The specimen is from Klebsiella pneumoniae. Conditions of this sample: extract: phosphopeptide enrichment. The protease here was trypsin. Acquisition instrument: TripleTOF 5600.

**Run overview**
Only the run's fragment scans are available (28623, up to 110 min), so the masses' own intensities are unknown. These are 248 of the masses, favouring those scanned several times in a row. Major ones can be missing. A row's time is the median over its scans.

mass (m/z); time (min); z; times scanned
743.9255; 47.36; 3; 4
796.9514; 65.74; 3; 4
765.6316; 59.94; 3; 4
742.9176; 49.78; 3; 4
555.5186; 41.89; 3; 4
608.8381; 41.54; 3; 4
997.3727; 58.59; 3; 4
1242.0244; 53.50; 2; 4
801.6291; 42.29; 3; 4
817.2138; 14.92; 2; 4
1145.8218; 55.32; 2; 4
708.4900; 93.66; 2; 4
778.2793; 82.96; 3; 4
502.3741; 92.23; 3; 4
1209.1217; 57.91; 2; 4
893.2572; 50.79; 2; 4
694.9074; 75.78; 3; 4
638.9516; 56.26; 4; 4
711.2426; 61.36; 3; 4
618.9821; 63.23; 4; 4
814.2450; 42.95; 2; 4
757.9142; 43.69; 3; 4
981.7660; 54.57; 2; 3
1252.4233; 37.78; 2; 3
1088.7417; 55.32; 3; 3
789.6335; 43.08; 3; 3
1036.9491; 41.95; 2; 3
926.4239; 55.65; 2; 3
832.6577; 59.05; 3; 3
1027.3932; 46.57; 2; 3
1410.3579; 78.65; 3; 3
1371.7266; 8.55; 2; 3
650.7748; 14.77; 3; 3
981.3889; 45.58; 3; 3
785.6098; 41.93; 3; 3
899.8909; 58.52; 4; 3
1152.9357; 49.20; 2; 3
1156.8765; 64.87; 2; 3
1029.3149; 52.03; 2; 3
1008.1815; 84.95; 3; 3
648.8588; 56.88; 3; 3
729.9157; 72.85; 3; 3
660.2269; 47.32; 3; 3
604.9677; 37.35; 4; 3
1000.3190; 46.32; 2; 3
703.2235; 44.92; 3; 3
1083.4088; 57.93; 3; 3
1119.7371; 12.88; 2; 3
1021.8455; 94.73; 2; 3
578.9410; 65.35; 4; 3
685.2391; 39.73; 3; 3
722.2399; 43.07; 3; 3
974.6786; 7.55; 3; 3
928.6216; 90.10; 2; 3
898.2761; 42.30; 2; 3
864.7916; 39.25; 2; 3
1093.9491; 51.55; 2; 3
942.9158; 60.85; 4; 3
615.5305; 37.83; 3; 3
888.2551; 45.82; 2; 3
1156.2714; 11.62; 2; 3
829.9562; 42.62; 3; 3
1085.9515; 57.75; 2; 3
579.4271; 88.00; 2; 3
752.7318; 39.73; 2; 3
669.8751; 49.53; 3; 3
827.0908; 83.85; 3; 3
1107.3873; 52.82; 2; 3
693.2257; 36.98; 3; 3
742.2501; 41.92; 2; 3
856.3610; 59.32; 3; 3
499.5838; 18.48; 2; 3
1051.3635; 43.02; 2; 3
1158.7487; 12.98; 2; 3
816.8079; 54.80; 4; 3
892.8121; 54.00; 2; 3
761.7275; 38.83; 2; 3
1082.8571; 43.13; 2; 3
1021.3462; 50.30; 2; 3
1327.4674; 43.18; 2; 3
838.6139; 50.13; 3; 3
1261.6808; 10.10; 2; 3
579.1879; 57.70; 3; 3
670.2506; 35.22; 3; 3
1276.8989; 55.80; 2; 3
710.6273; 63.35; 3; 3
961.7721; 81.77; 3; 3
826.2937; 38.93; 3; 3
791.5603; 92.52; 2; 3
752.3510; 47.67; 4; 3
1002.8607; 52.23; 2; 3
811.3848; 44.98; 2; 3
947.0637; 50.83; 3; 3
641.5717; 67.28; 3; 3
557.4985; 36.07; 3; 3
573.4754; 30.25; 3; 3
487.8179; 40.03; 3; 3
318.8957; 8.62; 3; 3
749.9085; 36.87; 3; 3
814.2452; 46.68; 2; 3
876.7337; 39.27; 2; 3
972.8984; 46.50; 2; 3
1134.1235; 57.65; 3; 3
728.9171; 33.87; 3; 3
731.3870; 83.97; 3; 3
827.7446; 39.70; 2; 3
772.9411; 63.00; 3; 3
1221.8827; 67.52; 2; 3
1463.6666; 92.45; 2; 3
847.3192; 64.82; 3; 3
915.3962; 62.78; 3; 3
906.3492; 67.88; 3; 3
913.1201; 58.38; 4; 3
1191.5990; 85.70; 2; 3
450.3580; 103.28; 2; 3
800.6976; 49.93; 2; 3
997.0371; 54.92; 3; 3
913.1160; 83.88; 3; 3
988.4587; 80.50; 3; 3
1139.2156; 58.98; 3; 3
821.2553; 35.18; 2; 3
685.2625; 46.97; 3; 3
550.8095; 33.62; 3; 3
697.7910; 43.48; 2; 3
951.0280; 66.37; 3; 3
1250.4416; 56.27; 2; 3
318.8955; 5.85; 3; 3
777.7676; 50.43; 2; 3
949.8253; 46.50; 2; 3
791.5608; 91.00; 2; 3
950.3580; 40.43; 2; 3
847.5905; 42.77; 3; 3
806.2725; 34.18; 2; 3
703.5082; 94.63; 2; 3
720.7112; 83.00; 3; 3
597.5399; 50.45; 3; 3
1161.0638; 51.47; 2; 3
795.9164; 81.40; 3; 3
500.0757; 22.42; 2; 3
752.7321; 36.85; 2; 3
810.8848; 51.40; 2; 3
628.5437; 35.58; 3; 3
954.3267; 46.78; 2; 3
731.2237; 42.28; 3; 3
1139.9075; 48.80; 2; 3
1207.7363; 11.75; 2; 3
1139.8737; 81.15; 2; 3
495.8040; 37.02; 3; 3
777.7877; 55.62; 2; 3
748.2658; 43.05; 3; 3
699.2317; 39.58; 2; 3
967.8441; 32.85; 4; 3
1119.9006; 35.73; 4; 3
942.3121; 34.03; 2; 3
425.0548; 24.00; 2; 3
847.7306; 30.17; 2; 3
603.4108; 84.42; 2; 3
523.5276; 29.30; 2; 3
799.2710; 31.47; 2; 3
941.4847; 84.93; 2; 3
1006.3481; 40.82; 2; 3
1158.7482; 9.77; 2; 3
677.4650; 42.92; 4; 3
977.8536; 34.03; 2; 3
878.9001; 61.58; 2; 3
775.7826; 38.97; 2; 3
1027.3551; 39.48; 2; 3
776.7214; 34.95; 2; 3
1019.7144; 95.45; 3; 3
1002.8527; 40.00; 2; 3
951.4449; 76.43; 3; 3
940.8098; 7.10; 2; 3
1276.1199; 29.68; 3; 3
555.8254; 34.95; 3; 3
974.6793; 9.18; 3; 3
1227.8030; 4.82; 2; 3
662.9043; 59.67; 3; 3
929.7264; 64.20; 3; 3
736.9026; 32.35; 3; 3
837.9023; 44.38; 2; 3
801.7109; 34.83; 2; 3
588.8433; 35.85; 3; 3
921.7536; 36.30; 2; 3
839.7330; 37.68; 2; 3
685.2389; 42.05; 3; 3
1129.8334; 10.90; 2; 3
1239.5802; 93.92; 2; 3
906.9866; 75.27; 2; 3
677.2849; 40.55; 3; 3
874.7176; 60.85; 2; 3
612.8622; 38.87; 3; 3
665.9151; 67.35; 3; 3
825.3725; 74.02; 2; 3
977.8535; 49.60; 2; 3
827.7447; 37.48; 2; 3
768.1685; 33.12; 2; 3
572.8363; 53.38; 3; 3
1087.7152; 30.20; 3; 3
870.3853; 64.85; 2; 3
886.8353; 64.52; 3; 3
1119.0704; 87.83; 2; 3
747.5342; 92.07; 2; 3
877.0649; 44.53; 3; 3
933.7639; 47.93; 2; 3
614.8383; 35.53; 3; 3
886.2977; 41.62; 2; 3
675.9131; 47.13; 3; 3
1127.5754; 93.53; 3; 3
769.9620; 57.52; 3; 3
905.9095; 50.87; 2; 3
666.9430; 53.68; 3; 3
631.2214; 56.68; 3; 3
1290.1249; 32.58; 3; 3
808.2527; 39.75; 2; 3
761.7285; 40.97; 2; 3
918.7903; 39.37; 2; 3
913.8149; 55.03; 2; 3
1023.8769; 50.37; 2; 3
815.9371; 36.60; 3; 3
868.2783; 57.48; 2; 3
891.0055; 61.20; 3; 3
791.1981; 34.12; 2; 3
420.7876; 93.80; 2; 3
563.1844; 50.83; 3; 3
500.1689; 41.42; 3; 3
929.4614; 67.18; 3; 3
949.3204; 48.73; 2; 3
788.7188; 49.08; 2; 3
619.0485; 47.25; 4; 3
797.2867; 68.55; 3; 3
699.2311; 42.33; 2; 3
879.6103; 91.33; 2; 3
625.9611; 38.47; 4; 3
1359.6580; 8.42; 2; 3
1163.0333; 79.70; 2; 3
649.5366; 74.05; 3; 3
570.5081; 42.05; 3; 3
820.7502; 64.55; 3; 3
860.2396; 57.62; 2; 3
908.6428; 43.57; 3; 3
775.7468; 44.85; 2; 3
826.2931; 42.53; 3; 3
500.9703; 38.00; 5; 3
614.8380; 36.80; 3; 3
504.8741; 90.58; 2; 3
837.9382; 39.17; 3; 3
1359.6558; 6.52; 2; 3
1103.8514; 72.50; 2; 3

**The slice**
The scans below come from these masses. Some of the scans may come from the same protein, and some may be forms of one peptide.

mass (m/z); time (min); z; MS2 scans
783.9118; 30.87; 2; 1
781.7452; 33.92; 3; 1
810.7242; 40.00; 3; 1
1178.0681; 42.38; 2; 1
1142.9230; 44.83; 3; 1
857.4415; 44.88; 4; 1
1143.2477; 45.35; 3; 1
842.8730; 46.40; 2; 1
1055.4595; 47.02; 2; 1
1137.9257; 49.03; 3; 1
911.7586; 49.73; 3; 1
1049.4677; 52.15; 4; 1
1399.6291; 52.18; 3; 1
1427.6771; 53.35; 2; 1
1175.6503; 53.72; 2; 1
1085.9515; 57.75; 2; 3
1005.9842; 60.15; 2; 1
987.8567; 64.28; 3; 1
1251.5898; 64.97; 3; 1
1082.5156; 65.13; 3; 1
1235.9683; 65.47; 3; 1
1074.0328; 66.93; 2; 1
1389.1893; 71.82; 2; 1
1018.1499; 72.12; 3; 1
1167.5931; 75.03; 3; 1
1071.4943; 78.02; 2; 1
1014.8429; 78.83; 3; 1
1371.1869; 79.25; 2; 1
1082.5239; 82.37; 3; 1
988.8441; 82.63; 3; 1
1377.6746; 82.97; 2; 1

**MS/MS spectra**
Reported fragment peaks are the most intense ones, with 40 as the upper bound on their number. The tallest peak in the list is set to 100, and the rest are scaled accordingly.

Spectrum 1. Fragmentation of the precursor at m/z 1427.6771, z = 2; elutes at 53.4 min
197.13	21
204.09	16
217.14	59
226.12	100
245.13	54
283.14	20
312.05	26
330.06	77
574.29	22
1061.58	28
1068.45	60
Interpretation: MILTDGKPTVDDDTGLISYEDQQGNK via the M+1 peak, toss-up, 60%
Explained peaks: 217.14 -> a2, 245.13 -> b2, 574.29 -> b5, 1068.45 -> y9

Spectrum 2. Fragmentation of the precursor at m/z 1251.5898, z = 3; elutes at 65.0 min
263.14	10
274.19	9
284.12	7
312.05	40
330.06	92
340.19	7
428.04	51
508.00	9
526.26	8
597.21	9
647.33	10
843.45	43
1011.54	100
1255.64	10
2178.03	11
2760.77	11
Interpretation: ADPLEQGAGDQGLMFGYATNETDVLM[+15.9949]PAPVTYAHR via the M+1 peak, long shot, 35% or ADPLEQGAGDQGLM[+15.9949]FGYATNETDVLMPAPVTYAHR via the M+1 peak, long shot, 25%
Explained peaks (first sequence): 284.12 -> b3, 340.19 -> int(PLE), 526.26 -> b5, 647.33 -> y5, 843.45 -> y7, 1011.54 -> y9

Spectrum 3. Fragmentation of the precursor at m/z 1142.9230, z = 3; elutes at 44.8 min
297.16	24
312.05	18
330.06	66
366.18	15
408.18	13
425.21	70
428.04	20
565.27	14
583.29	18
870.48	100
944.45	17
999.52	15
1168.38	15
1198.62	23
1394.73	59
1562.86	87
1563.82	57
Interpretation: SAPQAQPIQPM[+15.9949]QTQTIQPAPVAQEPVQTVNGR, toss-up, 60%
Explained peaks: 297.16 -> int(APQ), 366.18 -> b4-H2O, 425.21 -> int(PQAQ), 565.27 -> b6-H2O, 583.29 -> b6, 870.48 -> y8, 999.52 -> y9, 1198.62 -> y11, 1394.73 -> y13

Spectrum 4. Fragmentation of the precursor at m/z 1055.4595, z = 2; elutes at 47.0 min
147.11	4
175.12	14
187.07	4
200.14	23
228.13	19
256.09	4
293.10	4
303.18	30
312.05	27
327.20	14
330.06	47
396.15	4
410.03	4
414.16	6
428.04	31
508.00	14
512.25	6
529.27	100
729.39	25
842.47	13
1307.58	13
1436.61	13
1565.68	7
Interpretation: SGETGIEEGC[+305.0682]LSIPEQR, very likely, 85%
Explained peaks: 175.12 -> y1, 187.07 -> int(GE), 256.09 -> b3-H2O, 303.18 -> y2, 414.16 -> b5-H2O, 512.25 -> y4-NH3, 529.27 -> y4, 729.39 -> y6, 842.47 -> y7, 1307.58 -> y9, 1436.61 -> y10, 1565.68 -> y11

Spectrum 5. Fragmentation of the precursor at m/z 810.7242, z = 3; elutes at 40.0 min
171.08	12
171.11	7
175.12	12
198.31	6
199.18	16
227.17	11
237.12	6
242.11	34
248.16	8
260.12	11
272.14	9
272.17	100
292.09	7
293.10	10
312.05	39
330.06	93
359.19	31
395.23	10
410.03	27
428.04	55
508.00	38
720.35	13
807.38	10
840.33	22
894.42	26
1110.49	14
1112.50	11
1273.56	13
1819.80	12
Interpretation: STAVVASQPTITYSESSGEQSATK via the M+1 peak, toss-up, 50% or STAVVASQ[+0.9840]PTITYSESSGEQSATK, toss-up, 40%
Explained peaks (first sequence): 171.08 -> b2-H2O, 242.11 -> b3-H2O, 248.16 -> y2, 260.12 -> b3, 359.19 -> b4, 720.35 -> y7, 807.38 -> y8, 894.42 -> y9, 1110.49 -> y11, 1273.56 -> y12

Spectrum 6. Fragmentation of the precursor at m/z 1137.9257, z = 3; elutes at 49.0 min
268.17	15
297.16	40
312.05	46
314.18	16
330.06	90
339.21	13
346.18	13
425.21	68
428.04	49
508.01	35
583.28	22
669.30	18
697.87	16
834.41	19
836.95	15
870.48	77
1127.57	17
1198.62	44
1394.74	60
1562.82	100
Interpretation: SAPQAQPIQPMQTQTIQPAPVAQEPVQTVNGR via the M+1 peak, toss-up, 55%
Explained peaks: 268.17 -> int(APV), 297.16 -> int(APQ), 346.18 -> y3, 425.21 -> int(PQAQ), 583.28 -> b6, 697.87 -> y13^2, 836.95 -> y16-H2O^2, 870.48 -> y8, 1127.57 -> y10, 1198.62 -> y11, 1394.74 -> y13, 1562.82 -> y15

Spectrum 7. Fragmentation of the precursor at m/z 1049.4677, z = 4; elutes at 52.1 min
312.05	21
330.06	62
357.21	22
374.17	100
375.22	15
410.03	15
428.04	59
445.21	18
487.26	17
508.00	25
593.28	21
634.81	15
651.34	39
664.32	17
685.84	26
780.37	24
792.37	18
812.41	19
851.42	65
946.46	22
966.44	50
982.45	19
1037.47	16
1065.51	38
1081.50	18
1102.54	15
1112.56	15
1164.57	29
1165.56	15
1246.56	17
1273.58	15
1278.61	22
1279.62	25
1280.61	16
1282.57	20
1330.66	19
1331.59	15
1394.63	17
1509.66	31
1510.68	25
Interpretation: LMEIAQQQHAQQQAGSADAQAS[+79.9663]NAKDDDVVDAEFEEVK, likely, 75% or LMEIAQQQHAQQQAGS[+79.9663]ADAQASNAKDDDVVDAEFEEVK, long shot, 10%
Explained peaks (first sequence): 357.21 -> y3-H2O, 374.17 -> b3, 375.22 -> y3, 445.21 -> int(MEIA), 487.26 -> b4, 651.34 -> y5, 780.37 -> y6, 851.42 -> y7, 966.44 -> y8, 1065.51 -> y9, 1081.50 -> y20-H3PO4^2, 1164.57 -> y10, 1246.56 -> y24-H3PO4^2, 1278.61 -> b11, 1279.62 -> y11, 1394.63 -> y12, 1509.66 -> y13

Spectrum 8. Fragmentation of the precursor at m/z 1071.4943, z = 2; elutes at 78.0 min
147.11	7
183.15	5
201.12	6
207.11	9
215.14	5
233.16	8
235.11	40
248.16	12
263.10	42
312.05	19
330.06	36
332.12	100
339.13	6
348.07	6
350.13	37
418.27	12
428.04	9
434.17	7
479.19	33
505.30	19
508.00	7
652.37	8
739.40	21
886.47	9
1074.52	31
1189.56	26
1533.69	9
Interpretation: DFSFISQQN[+0.9840]GMFSFSGLTK, very likely, 90%
Explained peaks: 147.11 -> y1, 201.12 -> int(IS), 215.14 -> int(LT), 235.11 -> a2, 248.16 -> y2, 263.10 -> b2, 332.12 -> b3-H2O, 350.13 -> b3, 418.27 -> y4, 479.19 -> b4-H2O, 505.30 -> y5, 652.37 -> y6, 739.40 -> y7, 886.47 -> y8, 1074.52 -> y10, 1189.56 -> y11

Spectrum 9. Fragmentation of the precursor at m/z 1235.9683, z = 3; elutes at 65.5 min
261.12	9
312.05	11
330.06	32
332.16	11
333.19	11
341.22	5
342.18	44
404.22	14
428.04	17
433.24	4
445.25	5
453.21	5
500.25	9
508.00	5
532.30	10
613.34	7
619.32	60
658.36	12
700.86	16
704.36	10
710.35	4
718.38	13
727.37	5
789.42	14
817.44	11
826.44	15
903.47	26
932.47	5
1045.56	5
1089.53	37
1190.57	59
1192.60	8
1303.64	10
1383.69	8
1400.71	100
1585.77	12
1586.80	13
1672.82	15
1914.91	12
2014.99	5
Interpretation: NNIPAPYALNVGQVLQVGNASGQPITGENAVSQASAR, very likely, 90%
Explained peaks: 261.12 -> int(PY), 332.16 -> int(APY), 333.19 -> y3, 341.22 -> int(QVL), 342.18 -> b3, 404.22 -> y4, 445.25 -> int(PYAL), 500.25 -> int(PAPYA), 613.34 -> int(PAPYAL), 619.32 -> y6, 658.36 -> int(PYALNV), 700.86 -> y14^2, 718.38 -> y7, 789.42 -> y8, 903.47 -> y9, 1089.53 -> y11, 1190.57 -> y12, 1383.69 -> y14-NH3, 1400.71 -> y14, 1672.82 -> y17, 1914.91 -> y20

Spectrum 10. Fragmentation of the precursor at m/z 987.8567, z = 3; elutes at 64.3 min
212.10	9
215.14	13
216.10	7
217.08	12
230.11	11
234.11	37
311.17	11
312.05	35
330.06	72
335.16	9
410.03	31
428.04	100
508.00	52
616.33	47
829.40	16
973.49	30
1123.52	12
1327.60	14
Interpretation: VTQQTLTLTFNSGGVLTNIDNKPALTSQ, toss-up, 60%
Explained peaks: 216.10 -> y2-H2O, 217.08 -> y2-NH3, 234.11 -> y2, 311.17 -> b3-H2O, 335.16 -> y3, 616.33 -> y6, 973.49 -> y9

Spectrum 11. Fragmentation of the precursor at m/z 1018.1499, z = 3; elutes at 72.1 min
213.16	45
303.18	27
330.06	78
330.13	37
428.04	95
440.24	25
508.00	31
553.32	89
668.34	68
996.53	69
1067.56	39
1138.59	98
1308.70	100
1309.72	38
Interpretation: IVDDMFETMYAEEGIGLAATQVDIHQR, very likely, 90%
Explained peaks: 213.16 -> b2, 303.18 -> y2, 330.13 -> int(VDD), 440.24 -> y3, 553.32 -> y4, 668.34 -> y5, 996.53 -> y8, 1067.56 -> y9, 1138.59 -> y10, 1308.70 -> y12

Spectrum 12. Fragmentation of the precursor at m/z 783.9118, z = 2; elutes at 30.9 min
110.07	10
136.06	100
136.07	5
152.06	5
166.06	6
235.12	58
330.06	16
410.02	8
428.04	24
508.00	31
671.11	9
Interpretation: HPVGEWNFALLQR, toss-up, 60%
Explained peaks: 110.07 -> immonium H, 235.12 -> b2

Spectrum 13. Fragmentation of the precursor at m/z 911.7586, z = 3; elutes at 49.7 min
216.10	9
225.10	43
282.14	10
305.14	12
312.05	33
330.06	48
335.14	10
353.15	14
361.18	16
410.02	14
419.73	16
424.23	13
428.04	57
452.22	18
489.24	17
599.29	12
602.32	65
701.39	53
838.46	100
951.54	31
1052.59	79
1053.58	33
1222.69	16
Interpretation: HSQVFSTAEDNQS[+79.9663]AVTIHVLQGER, toss-up, 45% or HSQVFS[+79.9663]TAEDNQSAVTIHVLQGER, long shot, 30% or HSQVFST[+79.9663]AEDNQSAVTIHVLQGER, long shot, 20%
Explained peaks (first sequence): 216.10 -> int(SQ), 225.10 -> b2, 335.14 -> b3-H2O, 353.15 -> b3, 361.18 -> y3, 419.73 -> y7^2, 424.23 -> a4, 452.22 -> b4, 489.24 -> y4, 599.29 -> b5, 602.32 -> y5, 701.39 -> y6, 838.46 -> y7, 951.54 -> y8, 1052.59 -> y9, 1222.69 -> y11

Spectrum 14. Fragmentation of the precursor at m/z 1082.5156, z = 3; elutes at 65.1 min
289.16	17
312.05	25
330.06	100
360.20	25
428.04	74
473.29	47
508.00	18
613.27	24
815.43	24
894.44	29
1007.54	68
Interpretation: HAQEFPLAIWQTGSGTQSNMNMNEVLANR via the M+1 peak, likely, 80%
Explained peaks: 289.16 -> y2, 360.20 -> y3, 473.29 -> y4, 613.27 -> b5, 815.43 -> y7, 894.44 -> b8, 1007.54 -> b9

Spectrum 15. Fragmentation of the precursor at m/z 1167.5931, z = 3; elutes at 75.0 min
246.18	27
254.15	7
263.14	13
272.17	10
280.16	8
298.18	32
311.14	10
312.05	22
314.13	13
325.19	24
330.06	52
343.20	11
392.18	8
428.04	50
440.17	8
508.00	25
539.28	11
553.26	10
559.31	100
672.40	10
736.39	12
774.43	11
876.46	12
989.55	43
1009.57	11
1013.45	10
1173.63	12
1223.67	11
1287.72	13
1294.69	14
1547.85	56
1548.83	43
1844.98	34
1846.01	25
Interpretation: TQLPSGSELSLYDIAPVT[+79.9663]PGVAVDLSHIPTDVK via the M+1 peak, long shot, 35% or TQLPSGSELSLY[+79.9663]DIAPVTPGVAVDLSHIPTDVK via the M+1 peak, long shot, 30% or TQLPSGSELS[+79.9663]LYDIAPVTPGVAVDLSHIPTDVK via the M+1 peak, long shot, 10% or TQLPSGS[+79.9663]ELSLYDIAPVTPGVAVDLSHIPTDVK via the M+1 peak, long shot, 5%
Explained peaks (first sequence): 246.18 -> y2, 254.15 -> int(PGV), 280.16 -> int(LPS-H2O), 298.18 -> int(LPS), 314.13 -> int(PTD), 325.19 -> b3-H2O, 343.20 -> b3, 392.18 -> int(LYD), 539.28 -> int(PGVAVD), 559.31 -> y5, 672.40 -> y6, 774.43 -> y15^2, 1009.57 -> y9, 1223.67 -> y11, 1547.85 -> y15

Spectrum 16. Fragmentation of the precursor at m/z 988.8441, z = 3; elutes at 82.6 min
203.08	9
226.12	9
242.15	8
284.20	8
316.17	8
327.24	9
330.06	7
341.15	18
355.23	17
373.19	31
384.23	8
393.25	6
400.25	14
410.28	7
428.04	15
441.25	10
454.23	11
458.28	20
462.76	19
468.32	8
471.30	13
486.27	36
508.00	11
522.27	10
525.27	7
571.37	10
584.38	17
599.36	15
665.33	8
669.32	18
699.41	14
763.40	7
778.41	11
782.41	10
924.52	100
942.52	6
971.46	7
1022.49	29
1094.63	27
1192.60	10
Interpretation: MALGILPLGTANDFATSVGIPQDLAS[+79.9663]ALK, very likely, 90%
Explained peaks: 203.08 -> b2, 226.12 -> int(PQ), 242.15 -> int(ALG), 284.20 -> int(LGI), 316.17 -> b3, 341.15 -> int(PQD), 355.23 -> int(ALGI), 373.19 -> b4, 400.25 -> y4-H3PO4, 458.28 -> a5, 462.76 -> y9-H3PO4^2, 471.30 -> y5-H3PO4, 486.27 -> b5, 525.27 -> int(PQDLA), 571.37 -> a6, 584.38 -> y6-H3PO4, 599.36 -> b6, 665.33 -> y6-NH3, 699.41 -> y7-H3PO4, 924.52 -> y9-H3PO4, 1022.49 -> y9, 1094.63 -> y11-H3PO4, 1192.60 -> y11

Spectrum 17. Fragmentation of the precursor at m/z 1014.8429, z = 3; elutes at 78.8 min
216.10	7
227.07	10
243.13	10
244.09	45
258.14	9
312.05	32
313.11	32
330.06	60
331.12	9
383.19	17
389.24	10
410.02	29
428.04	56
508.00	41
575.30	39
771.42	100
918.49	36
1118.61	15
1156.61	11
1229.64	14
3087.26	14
Interpretation: DQSYFLYTLSHEQIAQSLFPVGELEK, very likely, 90%
Explained peaks: 216.10 -> a2, 227.07 -> b2-NH3, 243.13 -> int(EL), 244.09 -> b2, 258.14 -> y2-H2O, 313.11 -> b3-H2O, 331.12 -> b3, 383.19 -> int(PVGE), 389.24 -> y3, 575.30 -> y5, 771.42 -> y7, 918.49 -> y8, 1118.61 -> y10, 1229.64 -> y11-NH3

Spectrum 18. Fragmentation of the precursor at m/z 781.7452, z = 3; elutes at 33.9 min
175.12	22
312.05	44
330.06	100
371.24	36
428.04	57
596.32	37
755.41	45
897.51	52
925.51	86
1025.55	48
Interpretation: LRADEVQLHQQQAAGQAQPVR, very likely, 90%
Explained peaks: 175.12 -> y1, 371.24 -> y3, 755.41 -> y7, 897.51 -> a8, 925.51 -> b8, 1025.55 -> y10

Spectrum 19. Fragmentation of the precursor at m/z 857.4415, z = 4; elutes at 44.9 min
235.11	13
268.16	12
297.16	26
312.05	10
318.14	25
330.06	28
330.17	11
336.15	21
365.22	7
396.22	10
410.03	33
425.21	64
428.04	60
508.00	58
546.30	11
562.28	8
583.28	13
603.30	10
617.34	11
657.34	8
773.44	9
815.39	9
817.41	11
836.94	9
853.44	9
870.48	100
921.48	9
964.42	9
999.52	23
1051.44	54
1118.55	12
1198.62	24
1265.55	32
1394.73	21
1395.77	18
Interpretation: SAPQAQPIQPM[+15.9949]QTQTIQPAPVAQEPVQTVNGR, very likely, 90%
Explained peaks: 268.16 -> int(APV), 297.16 -> int(APQ), 365.22 -> int(PAPV), 396.22 -> int(PVAQ), 425.21 -> int(PQAQ), 546.30 -> y5, 583.28 -> b6, 657.34 -> y6-NH3, 773.44 -> y7, 836.94 -> y16-H2O^2, 853.44 -> y8-NH3, 870.48 -> y8, 921.48 -> b9, 999.52 -> y9, 1198.62 -> y11, 1394.73 -> y13

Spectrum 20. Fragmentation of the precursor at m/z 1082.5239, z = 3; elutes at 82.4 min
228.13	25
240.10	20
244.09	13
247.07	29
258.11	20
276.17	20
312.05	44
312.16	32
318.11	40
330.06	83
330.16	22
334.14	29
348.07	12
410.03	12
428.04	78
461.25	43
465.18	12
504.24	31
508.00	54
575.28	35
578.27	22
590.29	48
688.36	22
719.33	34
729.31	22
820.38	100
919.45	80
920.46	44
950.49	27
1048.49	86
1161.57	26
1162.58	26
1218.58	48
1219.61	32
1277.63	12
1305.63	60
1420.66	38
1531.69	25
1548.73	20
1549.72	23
Interpretation: MDAFIQYGIVAGVQAMQDSGLEVTEENATR via the M+2 peak, very likely, 95%
Explained peaks: 228.13 -> int(VQ), 244.09 -> int(QD), 247.07 -> b2, 276.17 -> y2, 312.16 -> int(EVT-H2O), 318.11 -> b3, 330.16 -> int(EVT), 334.14 -> int(DAF), 461.25 -> y4, 465.18 -> b4, 578.27 -> b5, 590.29 -> y5, 719.33 -> y6, 820.38 -> y7, 919.45 -> y8, 1048.49 -> y9, 1161.57 -> y10, 1162.58 -> y10 iso1, 1218.58 -> y11, 1305.63 -> y12, 1420.66 -> y13, 1531.69 -> y14-NH3, 1548.73 -> y14, 1549.72 -> y14 iso1

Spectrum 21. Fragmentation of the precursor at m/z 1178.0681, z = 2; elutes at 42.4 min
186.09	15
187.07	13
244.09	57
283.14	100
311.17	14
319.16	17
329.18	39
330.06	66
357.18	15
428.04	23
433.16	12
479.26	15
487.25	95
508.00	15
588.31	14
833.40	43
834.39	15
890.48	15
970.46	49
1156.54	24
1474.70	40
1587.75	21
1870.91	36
Interpretation: DAGIEPGQIGYVNAHGTSTPAGDK, very likely, 90%
Explained peaks: 186.09 -> int(GQ), 187.07 -> b2, 244.09 -> b3, 283.14 -> int(PGQ), 319.16 -> y3, 329.18 -> a4, 357.18 -> b4, 487.25 -> y5, 588.31 -> y6, 833.40 -> y9, 970.46 -> y10, 1474.70 -> y15

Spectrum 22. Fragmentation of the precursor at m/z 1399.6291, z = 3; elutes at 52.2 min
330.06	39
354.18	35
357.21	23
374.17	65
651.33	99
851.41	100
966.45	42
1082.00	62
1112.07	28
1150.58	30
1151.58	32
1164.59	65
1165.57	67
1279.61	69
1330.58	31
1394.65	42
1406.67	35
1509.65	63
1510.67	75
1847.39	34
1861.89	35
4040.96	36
Interpretation: LMEIAQQQHAQQQAGS[+79.9663]ADAQASNAKDDDVVDAEFEEVK via the M+2 peak, toss-up, 45% or LMEIAQQQHAQQQAGSADAQAS[+79.9663]NAKDDDVVDAEFEEVK via the M+2 peak, toss-up, 40%
Explained peaks (first sequence): 357.21 -> y3-H2O, 374.17 -> b3, 651.33 -> y5, 851.41 -> y7, 966.45 -> y8, 1082.00 -> y20-NH3^2, 1150.58 -> b10, 1151.58 -> b10 iso1, 1164.59 -> y10, 1279.61 -> y11, 1394.65 -> y12, 1406.67 -> b12, 1509.65 -> y13, 1510.67 -> y13 iso1

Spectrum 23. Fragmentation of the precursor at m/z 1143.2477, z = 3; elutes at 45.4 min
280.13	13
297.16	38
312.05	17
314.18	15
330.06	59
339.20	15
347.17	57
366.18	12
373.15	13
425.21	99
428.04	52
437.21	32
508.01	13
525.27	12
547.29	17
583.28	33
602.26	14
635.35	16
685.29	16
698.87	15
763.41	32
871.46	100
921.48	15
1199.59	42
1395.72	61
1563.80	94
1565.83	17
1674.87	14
Against scan 19, this peptide measures about 0.98 Da heavier. The peaks in common include that scan's b6 and b9. Shifted by that mass: that scan's y5 to 547.29, y8 to 871.46, y11 to 1199.59, y13 to 1395.72.
Interpretation: SAPQAQPIQPM[+15.9949]QTQTIQPAPVAQEPVQTVN[+0.9840]GR, very likely, 85%
Explained peaks: 297.16 -> int(APQ), 339.20 -> int(QPI), 347.17 -> y3, 366.18 -> b4-H2O, 373.15 -> int(QPM[+15.9949]), 425.21 -> int(PQAQ), 437.21 -> b5-H2O, 525.27 -> int(PVAQE), 547.29 -> y5, 583.28 -> b6, 602.26 -> int(PM[+15.9949]QTQ), 635.35 -> int(PQAQPI), 871.46 -> y8, 921.48 -> b9, 1199.59 -> y11, 1395.72 -> y13, 1563.80 -> y15

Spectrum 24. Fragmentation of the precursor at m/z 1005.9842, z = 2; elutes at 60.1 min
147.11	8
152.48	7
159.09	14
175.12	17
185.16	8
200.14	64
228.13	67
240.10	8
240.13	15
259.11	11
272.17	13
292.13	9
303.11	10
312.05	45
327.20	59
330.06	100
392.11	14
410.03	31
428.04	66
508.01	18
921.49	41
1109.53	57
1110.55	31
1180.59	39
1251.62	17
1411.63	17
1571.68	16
Interpretation: NIVLC[+57.0215]C[+57.0215]AAGMSTSMLVQR, near certain, 99%
Explained peaks: 175.12 -> y1, 200.14 -> a2, 228.13 -> b2, 303.11 -> int(C[+57.0215]AA), 327.20 -> b3, 392.11 -> int(C[+57.0215]C[+57.0215]A), 921.49 -> y8, 1180.59 -> y11, 1251.62 -> y12, 1571.68 -> y14

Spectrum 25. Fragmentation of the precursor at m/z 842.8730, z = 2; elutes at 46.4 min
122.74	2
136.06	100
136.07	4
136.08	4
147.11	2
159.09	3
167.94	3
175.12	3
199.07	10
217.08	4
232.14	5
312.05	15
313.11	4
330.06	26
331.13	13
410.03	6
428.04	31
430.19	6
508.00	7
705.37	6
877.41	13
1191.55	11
Interpretation: DTNVWQGDYQM[+15.9949]VGR, very likely, 90%
Explained peaks: 136.08 -> immonium Y, 159.09 -> immonium W, 175.12 -> y1, 199.07 -> b2-H2O, 217.08 -> b2, 232.14 -> y2, 313.11 -> b3-H2O, 331.13 -> b3, 430.19 -> b4, 705.37 -> y6-CH4SO, 877.41 -> y8-CH4SO, 1191.55 -> y10-CH4SO

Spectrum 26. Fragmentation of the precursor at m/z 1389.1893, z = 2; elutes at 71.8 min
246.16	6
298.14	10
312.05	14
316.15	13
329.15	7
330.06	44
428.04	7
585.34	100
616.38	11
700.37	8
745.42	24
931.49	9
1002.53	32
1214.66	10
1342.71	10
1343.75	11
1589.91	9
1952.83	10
Interpretation: GGDVLSNEEGTEFVQVIAADEGVSVVR via the M+1 peak, very likely, 85%
Explained peaks: 329.15 -> b4, 616.38 -> y6, 745.42 -> y7, 931.49 -> y9, 1002.53 -> y10, 1214.66 -> y12, 1342.71 -> y13

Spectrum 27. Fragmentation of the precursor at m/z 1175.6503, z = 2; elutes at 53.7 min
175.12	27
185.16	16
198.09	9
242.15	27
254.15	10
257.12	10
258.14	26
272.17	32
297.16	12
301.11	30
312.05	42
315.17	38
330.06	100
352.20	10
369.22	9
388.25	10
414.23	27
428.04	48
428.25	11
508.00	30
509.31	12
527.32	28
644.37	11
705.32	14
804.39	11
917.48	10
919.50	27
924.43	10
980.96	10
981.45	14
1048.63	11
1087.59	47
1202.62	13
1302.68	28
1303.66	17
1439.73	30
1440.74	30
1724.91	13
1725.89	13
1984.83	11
Interpretation: IVGSAVVATLHTNPAFQQQLQK, very likely, 90%
Explained peaks: 185.16 -> a2, 258.14 -> y2-NH3, 315.17 -> int(VGSA), 352.20 -> int(TLH), 388.25 -> y3, 428.25 -> b5, 509.31 -> b6-H2O, 527.32 -> b6, 644.37 -> y5, 919.50 -> y7, 1048.63 -> b11, 1087.59 -> y9, 1302.68 -> y11, 1439.73 -> y12, 1440.74 -> y12 iso1, 1724.91 -> y15

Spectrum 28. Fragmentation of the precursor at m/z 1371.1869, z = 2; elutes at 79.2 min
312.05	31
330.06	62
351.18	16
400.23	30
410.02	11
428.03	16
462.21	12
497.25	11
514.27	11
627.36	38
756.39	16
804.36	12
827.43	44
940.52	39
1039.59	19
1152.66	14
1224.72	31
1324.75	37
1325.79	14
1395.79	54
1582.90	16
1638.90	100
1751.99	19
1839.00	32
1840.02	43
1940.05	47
Interpretation: N[+0.9840]GSYPSGHTSIGWATALVLAEINPQR via the M+1 peak, very likely, 85%
Explained peaks: 400.23 -> y3, 497.25 -> y4-NH3, 514.27 -> y4, 627.36 -> y5, 756.39 -> y6, 827.43 -> y7, 940.52 -> y8, 1039.59 -> y9, 1152.66 -> y10, 1324.75 -> y12, 1395.79 -> y13, 1638.90 -> y15, 1751.99 -> y16, 1839.00 -> y17, 1840.02 -> y17 iso1, 1940.05 -> y18

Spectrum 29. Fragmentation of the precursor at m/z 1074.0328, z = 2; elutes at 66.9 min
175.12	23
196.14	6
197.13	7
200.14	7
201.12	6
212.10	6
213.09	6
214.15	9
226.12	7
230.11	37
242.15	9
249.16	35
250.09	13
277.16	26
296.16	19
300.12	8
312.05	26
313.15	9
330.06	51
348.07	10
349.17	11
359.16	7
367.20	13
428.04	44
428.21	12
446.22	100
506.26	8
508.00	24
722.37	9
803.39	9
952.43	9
Interpretation: YLTQLGSGLTEFDYLPSDK, very likely, 90%
Explained peaks: 249.16 -> a2, 277.16 -> b2, 300.12 -> int(PSD), 349.17 -> y3, 428.21 -> y4-H2O, 446.22 -> y4, 506.26 -> b4, 722.37 -> y6, 803.39 -> b8-NH3

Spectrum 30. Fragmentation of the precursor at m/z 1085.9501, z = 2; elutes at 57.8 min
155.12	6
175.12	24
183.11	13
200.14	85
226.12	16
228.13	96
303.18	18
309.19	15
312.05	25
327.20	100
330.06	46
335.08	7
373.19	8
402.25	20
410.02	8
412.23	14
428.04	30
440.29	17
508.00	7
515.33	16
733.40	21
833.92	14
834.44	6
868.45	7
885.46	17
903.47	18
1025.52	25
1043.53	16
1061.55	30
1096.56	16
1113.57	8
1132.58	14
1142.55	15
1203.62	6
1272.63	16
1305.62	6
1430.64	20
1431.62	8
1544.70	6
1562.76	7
Relative to scan 24, the neutral mass is about 159.93 Da heavier. The peaks in common include that scan's b2, b3 and y1.
Interpretation: NIVLC[+57.0215]C[+57.0215]AAGMS[+79.9663]T[+79.9663]SMLVQR, likely, 80% or NIVLC[+57.0215]C[+57.0215]AAGMS[+79.9663]TS[+79.9663]MLVQR, long shot, 5%
Explained peaks (first sequence): 175.12 -> y1, 200.14 -> a2, 228.13 -> b2, 303.18 -> y2, 309.19 -> b3-H2O, 327.20 -> b3, 373.19 -> int(VLC[+57.0215]), 402.25 -> y3, 440.29 -> b4, 515.33 -> y4, 733.40 -> y6

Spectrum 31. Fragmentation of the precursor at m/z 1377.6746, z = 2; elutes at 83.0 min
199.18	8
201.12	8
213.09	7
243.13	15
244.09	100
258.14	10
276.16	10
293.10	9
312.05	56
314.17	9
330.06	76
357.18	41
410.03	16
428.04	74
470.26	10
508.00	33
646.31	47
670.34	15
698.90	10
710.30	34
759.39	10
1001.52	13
Interpretation: DQIIEAVSAMSVMDVVELISAM[+15.9949]EEK via the M+1 peak, very likely, 85%
Explained peaks: 244.09 -> b2, 258.14 -> y2-H2O, 276.16 -> y2, 314.17 -> int(IEA), 357.18 -> b3, 470.26 -> b4, 646.31 -> y6-CH4SO, 670.34 -> b6, 710.30 -> y6, 759.39 -> y7-CH4SO

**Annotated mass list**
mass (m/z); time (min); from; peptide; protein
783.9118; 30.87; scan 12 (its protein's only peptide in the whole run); HPVGEWNFALLQR (uncertain); wbdD, if the peptide is right (rests on one peptide)
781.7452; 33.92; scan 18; LRADEVQLHQQQAAGQAQPVR; lptD
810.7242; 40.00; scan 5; STAVVASQPTITYSESSGEQSATK via the M+1 peak (uncertain); nlpD
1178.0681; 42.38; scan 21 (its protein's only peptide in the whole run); DAGIEPGQIGYVNAHGTSTPAGDK; 3-oxoacyl-[acyl-carrier-protein] synthase 2 (A0A377XRE6) (rests on one peptide)
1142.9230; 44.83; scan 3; SAPQAQPIQPM[+15.9949]QTQTIQPAPVAQEPVQTVNGR (uncertain); nlpD, if the peptide is right
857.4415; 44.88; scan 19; SAPQAQPIQPM[+15.9949]QTQTIQPAPVAQEPVQTVNGR; nlpD
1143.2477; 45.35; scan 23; SAPQAQPIQPM[+15.9949]QTQTIQPAPVAQEPVQTVN[+0.9840]GR; nlpD
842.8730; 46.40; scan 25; DTNVWQGDYQM[+15.9949]VGR; lptD
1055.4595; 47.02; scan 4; SGETGIEEGC[+305.0682]LSIPEQR; def
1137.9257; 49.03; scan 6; SAPQAQPIQPMQTQTIQPAPVAQEPVQTVNGR via the M+1 peak (uncertain); nlpD, if the peptide is right
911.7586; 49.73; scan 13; HSQVFSTAEDNQS[+79.9663]AVTIHVLQGER (site uncertain); dnaK
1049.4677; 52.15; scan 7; LMEIAQQQHAQQQAGSADAQAS[+79.9663]NAKDDDVVDAEFEEVK (site uncertain); dnaK
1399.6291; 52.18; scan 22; LMEIAQQQHAQQQAGS[+79.9663]ADAQASNAKDDDVVDAEFEEVK via the M+2 peak (site uncertain); dnaK
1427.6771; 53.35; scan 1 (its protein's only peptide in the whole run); MILTDGKPTVDDDTGLISYEDQQGNK via the M+1 peak (uncertain); Lipoprotein ygdR (A0A2X3IJR0), if the peptide is right (rests on one peptide)
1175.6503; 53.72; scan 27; IVGSAVVATLHTNPAFQQQLQK; phoC
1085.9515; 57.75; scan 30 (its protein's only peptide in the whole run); NIVLC[+57.0215]C[+57.0215]AAGMS[+79.9663]T[+79.9663]SMLVQR (site uncertain); PTS system lactose/cellobiose-specific transporter subunit IIB (A0A2X3DAF4) (rests on one peptide)
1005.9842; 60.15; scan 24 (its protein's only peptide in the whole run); NIVLC[+57.0215]C[+57.0215]AAGMSTSMLVQR; PTS system lactose/cellobiose-specific transporter subunit IIB (A0A2X3DAF4) (rests on one peptide)
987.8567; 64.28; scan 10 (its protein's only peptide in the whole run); VTQQTLTLTFNSGGVLTNIDNKPALTSQ (uncertain); smpA, if the peptide is right (rests on one peptide)
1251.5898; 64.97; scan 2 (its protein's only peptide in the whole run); ADPLEQGAGDQGLMFGYATNETDVLM[+15.9949]PAPVTYAHR via the M+1 peak (only a guess); metK, if the peptide is right (rests on one peptide)
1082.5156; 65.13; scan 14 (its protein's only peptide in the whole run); HAQEFPLAIWQTGSGTQSNMNMNEVLANR via the M+1 peak (uncertain); fumC, if the peptide is right (rests on one peptide)
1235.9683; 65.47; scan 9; NNIPAPYALNVGQVLQVGNASGQPITGENAVSQASAR; nlpD
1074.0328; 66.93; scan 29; YLTQLGSGLTEFDYLPSDK; lptD
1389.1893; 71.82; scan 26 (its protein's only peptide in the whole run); GGDVLSNEEGTEFVQVIAADEGVSVVR via the M+1 peak; ureE (rests on one peptide)
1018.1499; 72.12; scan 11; IVDDMFETMYAEEGIGLAATQVDIHQR; a variant or close relative of def
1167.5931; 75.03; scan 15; TQLPSGSELSLYDIAPVT[+79.9663]PGVAVDLSHIPTDVK via the M+1 peak (only a guess); mdh, if the peptide is right
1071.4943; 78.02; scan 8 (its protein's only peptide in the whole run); DFSFISQQN[+0.9840]GMFSFSGLTK; Aminotransferase (A0A919LRL2) (rests on one peptide)
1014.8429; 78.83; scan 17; DQSYFLYTLSHEQIAQSLFPVGELEK; mnmA
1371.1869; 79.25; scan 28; N[+0.9840]GSYPSGHTSIGWATALVLAEINPQR via the M+1 peak; phoC
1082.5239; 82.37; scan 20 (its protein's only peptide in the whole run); MDAFIQYGIVAGVQAMQDSGLEVTEENATR via the M+2 peak; 3-oxoacyl-[acyl-carrier-protein] synthase 2 (A0A377XRE6) (rests on one peptide)
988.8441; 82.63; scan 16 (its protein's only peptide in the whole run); MALGILPLGTANDFATSVGIPQDLAS[+79.9663]ALK; yegS (rests on one peptide)
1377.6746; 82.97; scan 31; DQIIEAVSAMSVMDVVELISAM[+15.9949]EEK via the M+1 peak; rplL

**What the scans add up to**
- Scans 4 and 11: 2 peptides of Peptide deformylase (def, A0A6H0A7V7) or of its close relatives.
- Scans 5, 9, 19 and 23: 3 peptides of Murein hydrolase activator NlpD (nlpD, A0A330TXW8). These scans cover residues 62-93, 140-176 and 191-214 of its 376 residues. Scans 3 and 6 may belong here too.
- Scans 7, 13 and 22: 2 peptides of Chaperone protein DnaK (dnaK, A6T4F4). These scans cover residues 422-445 and 598-635 of its 638 residues.
- Scans 18, 25 and 29: 3 peptides of LPS-assembly protein LptD (lptD, A0A377XZX4). These scans cover residues 82-102, 132-145 and 278-296 of its 782 residues.
- Scans 20 and 21: 2 peptides of 3-oxoacyl-[acyl-carrier-protein] synthase 2 (fabF_3, A0A377XRE6). These scans cover residues 71-100 and 290-313 of its 413 residues.
- Scans 27 and 28: 2 peptides of Acid phosphatase (phoC, A6T7R8). These scans cover residues 161-186 and 217-238 of its 248 residues.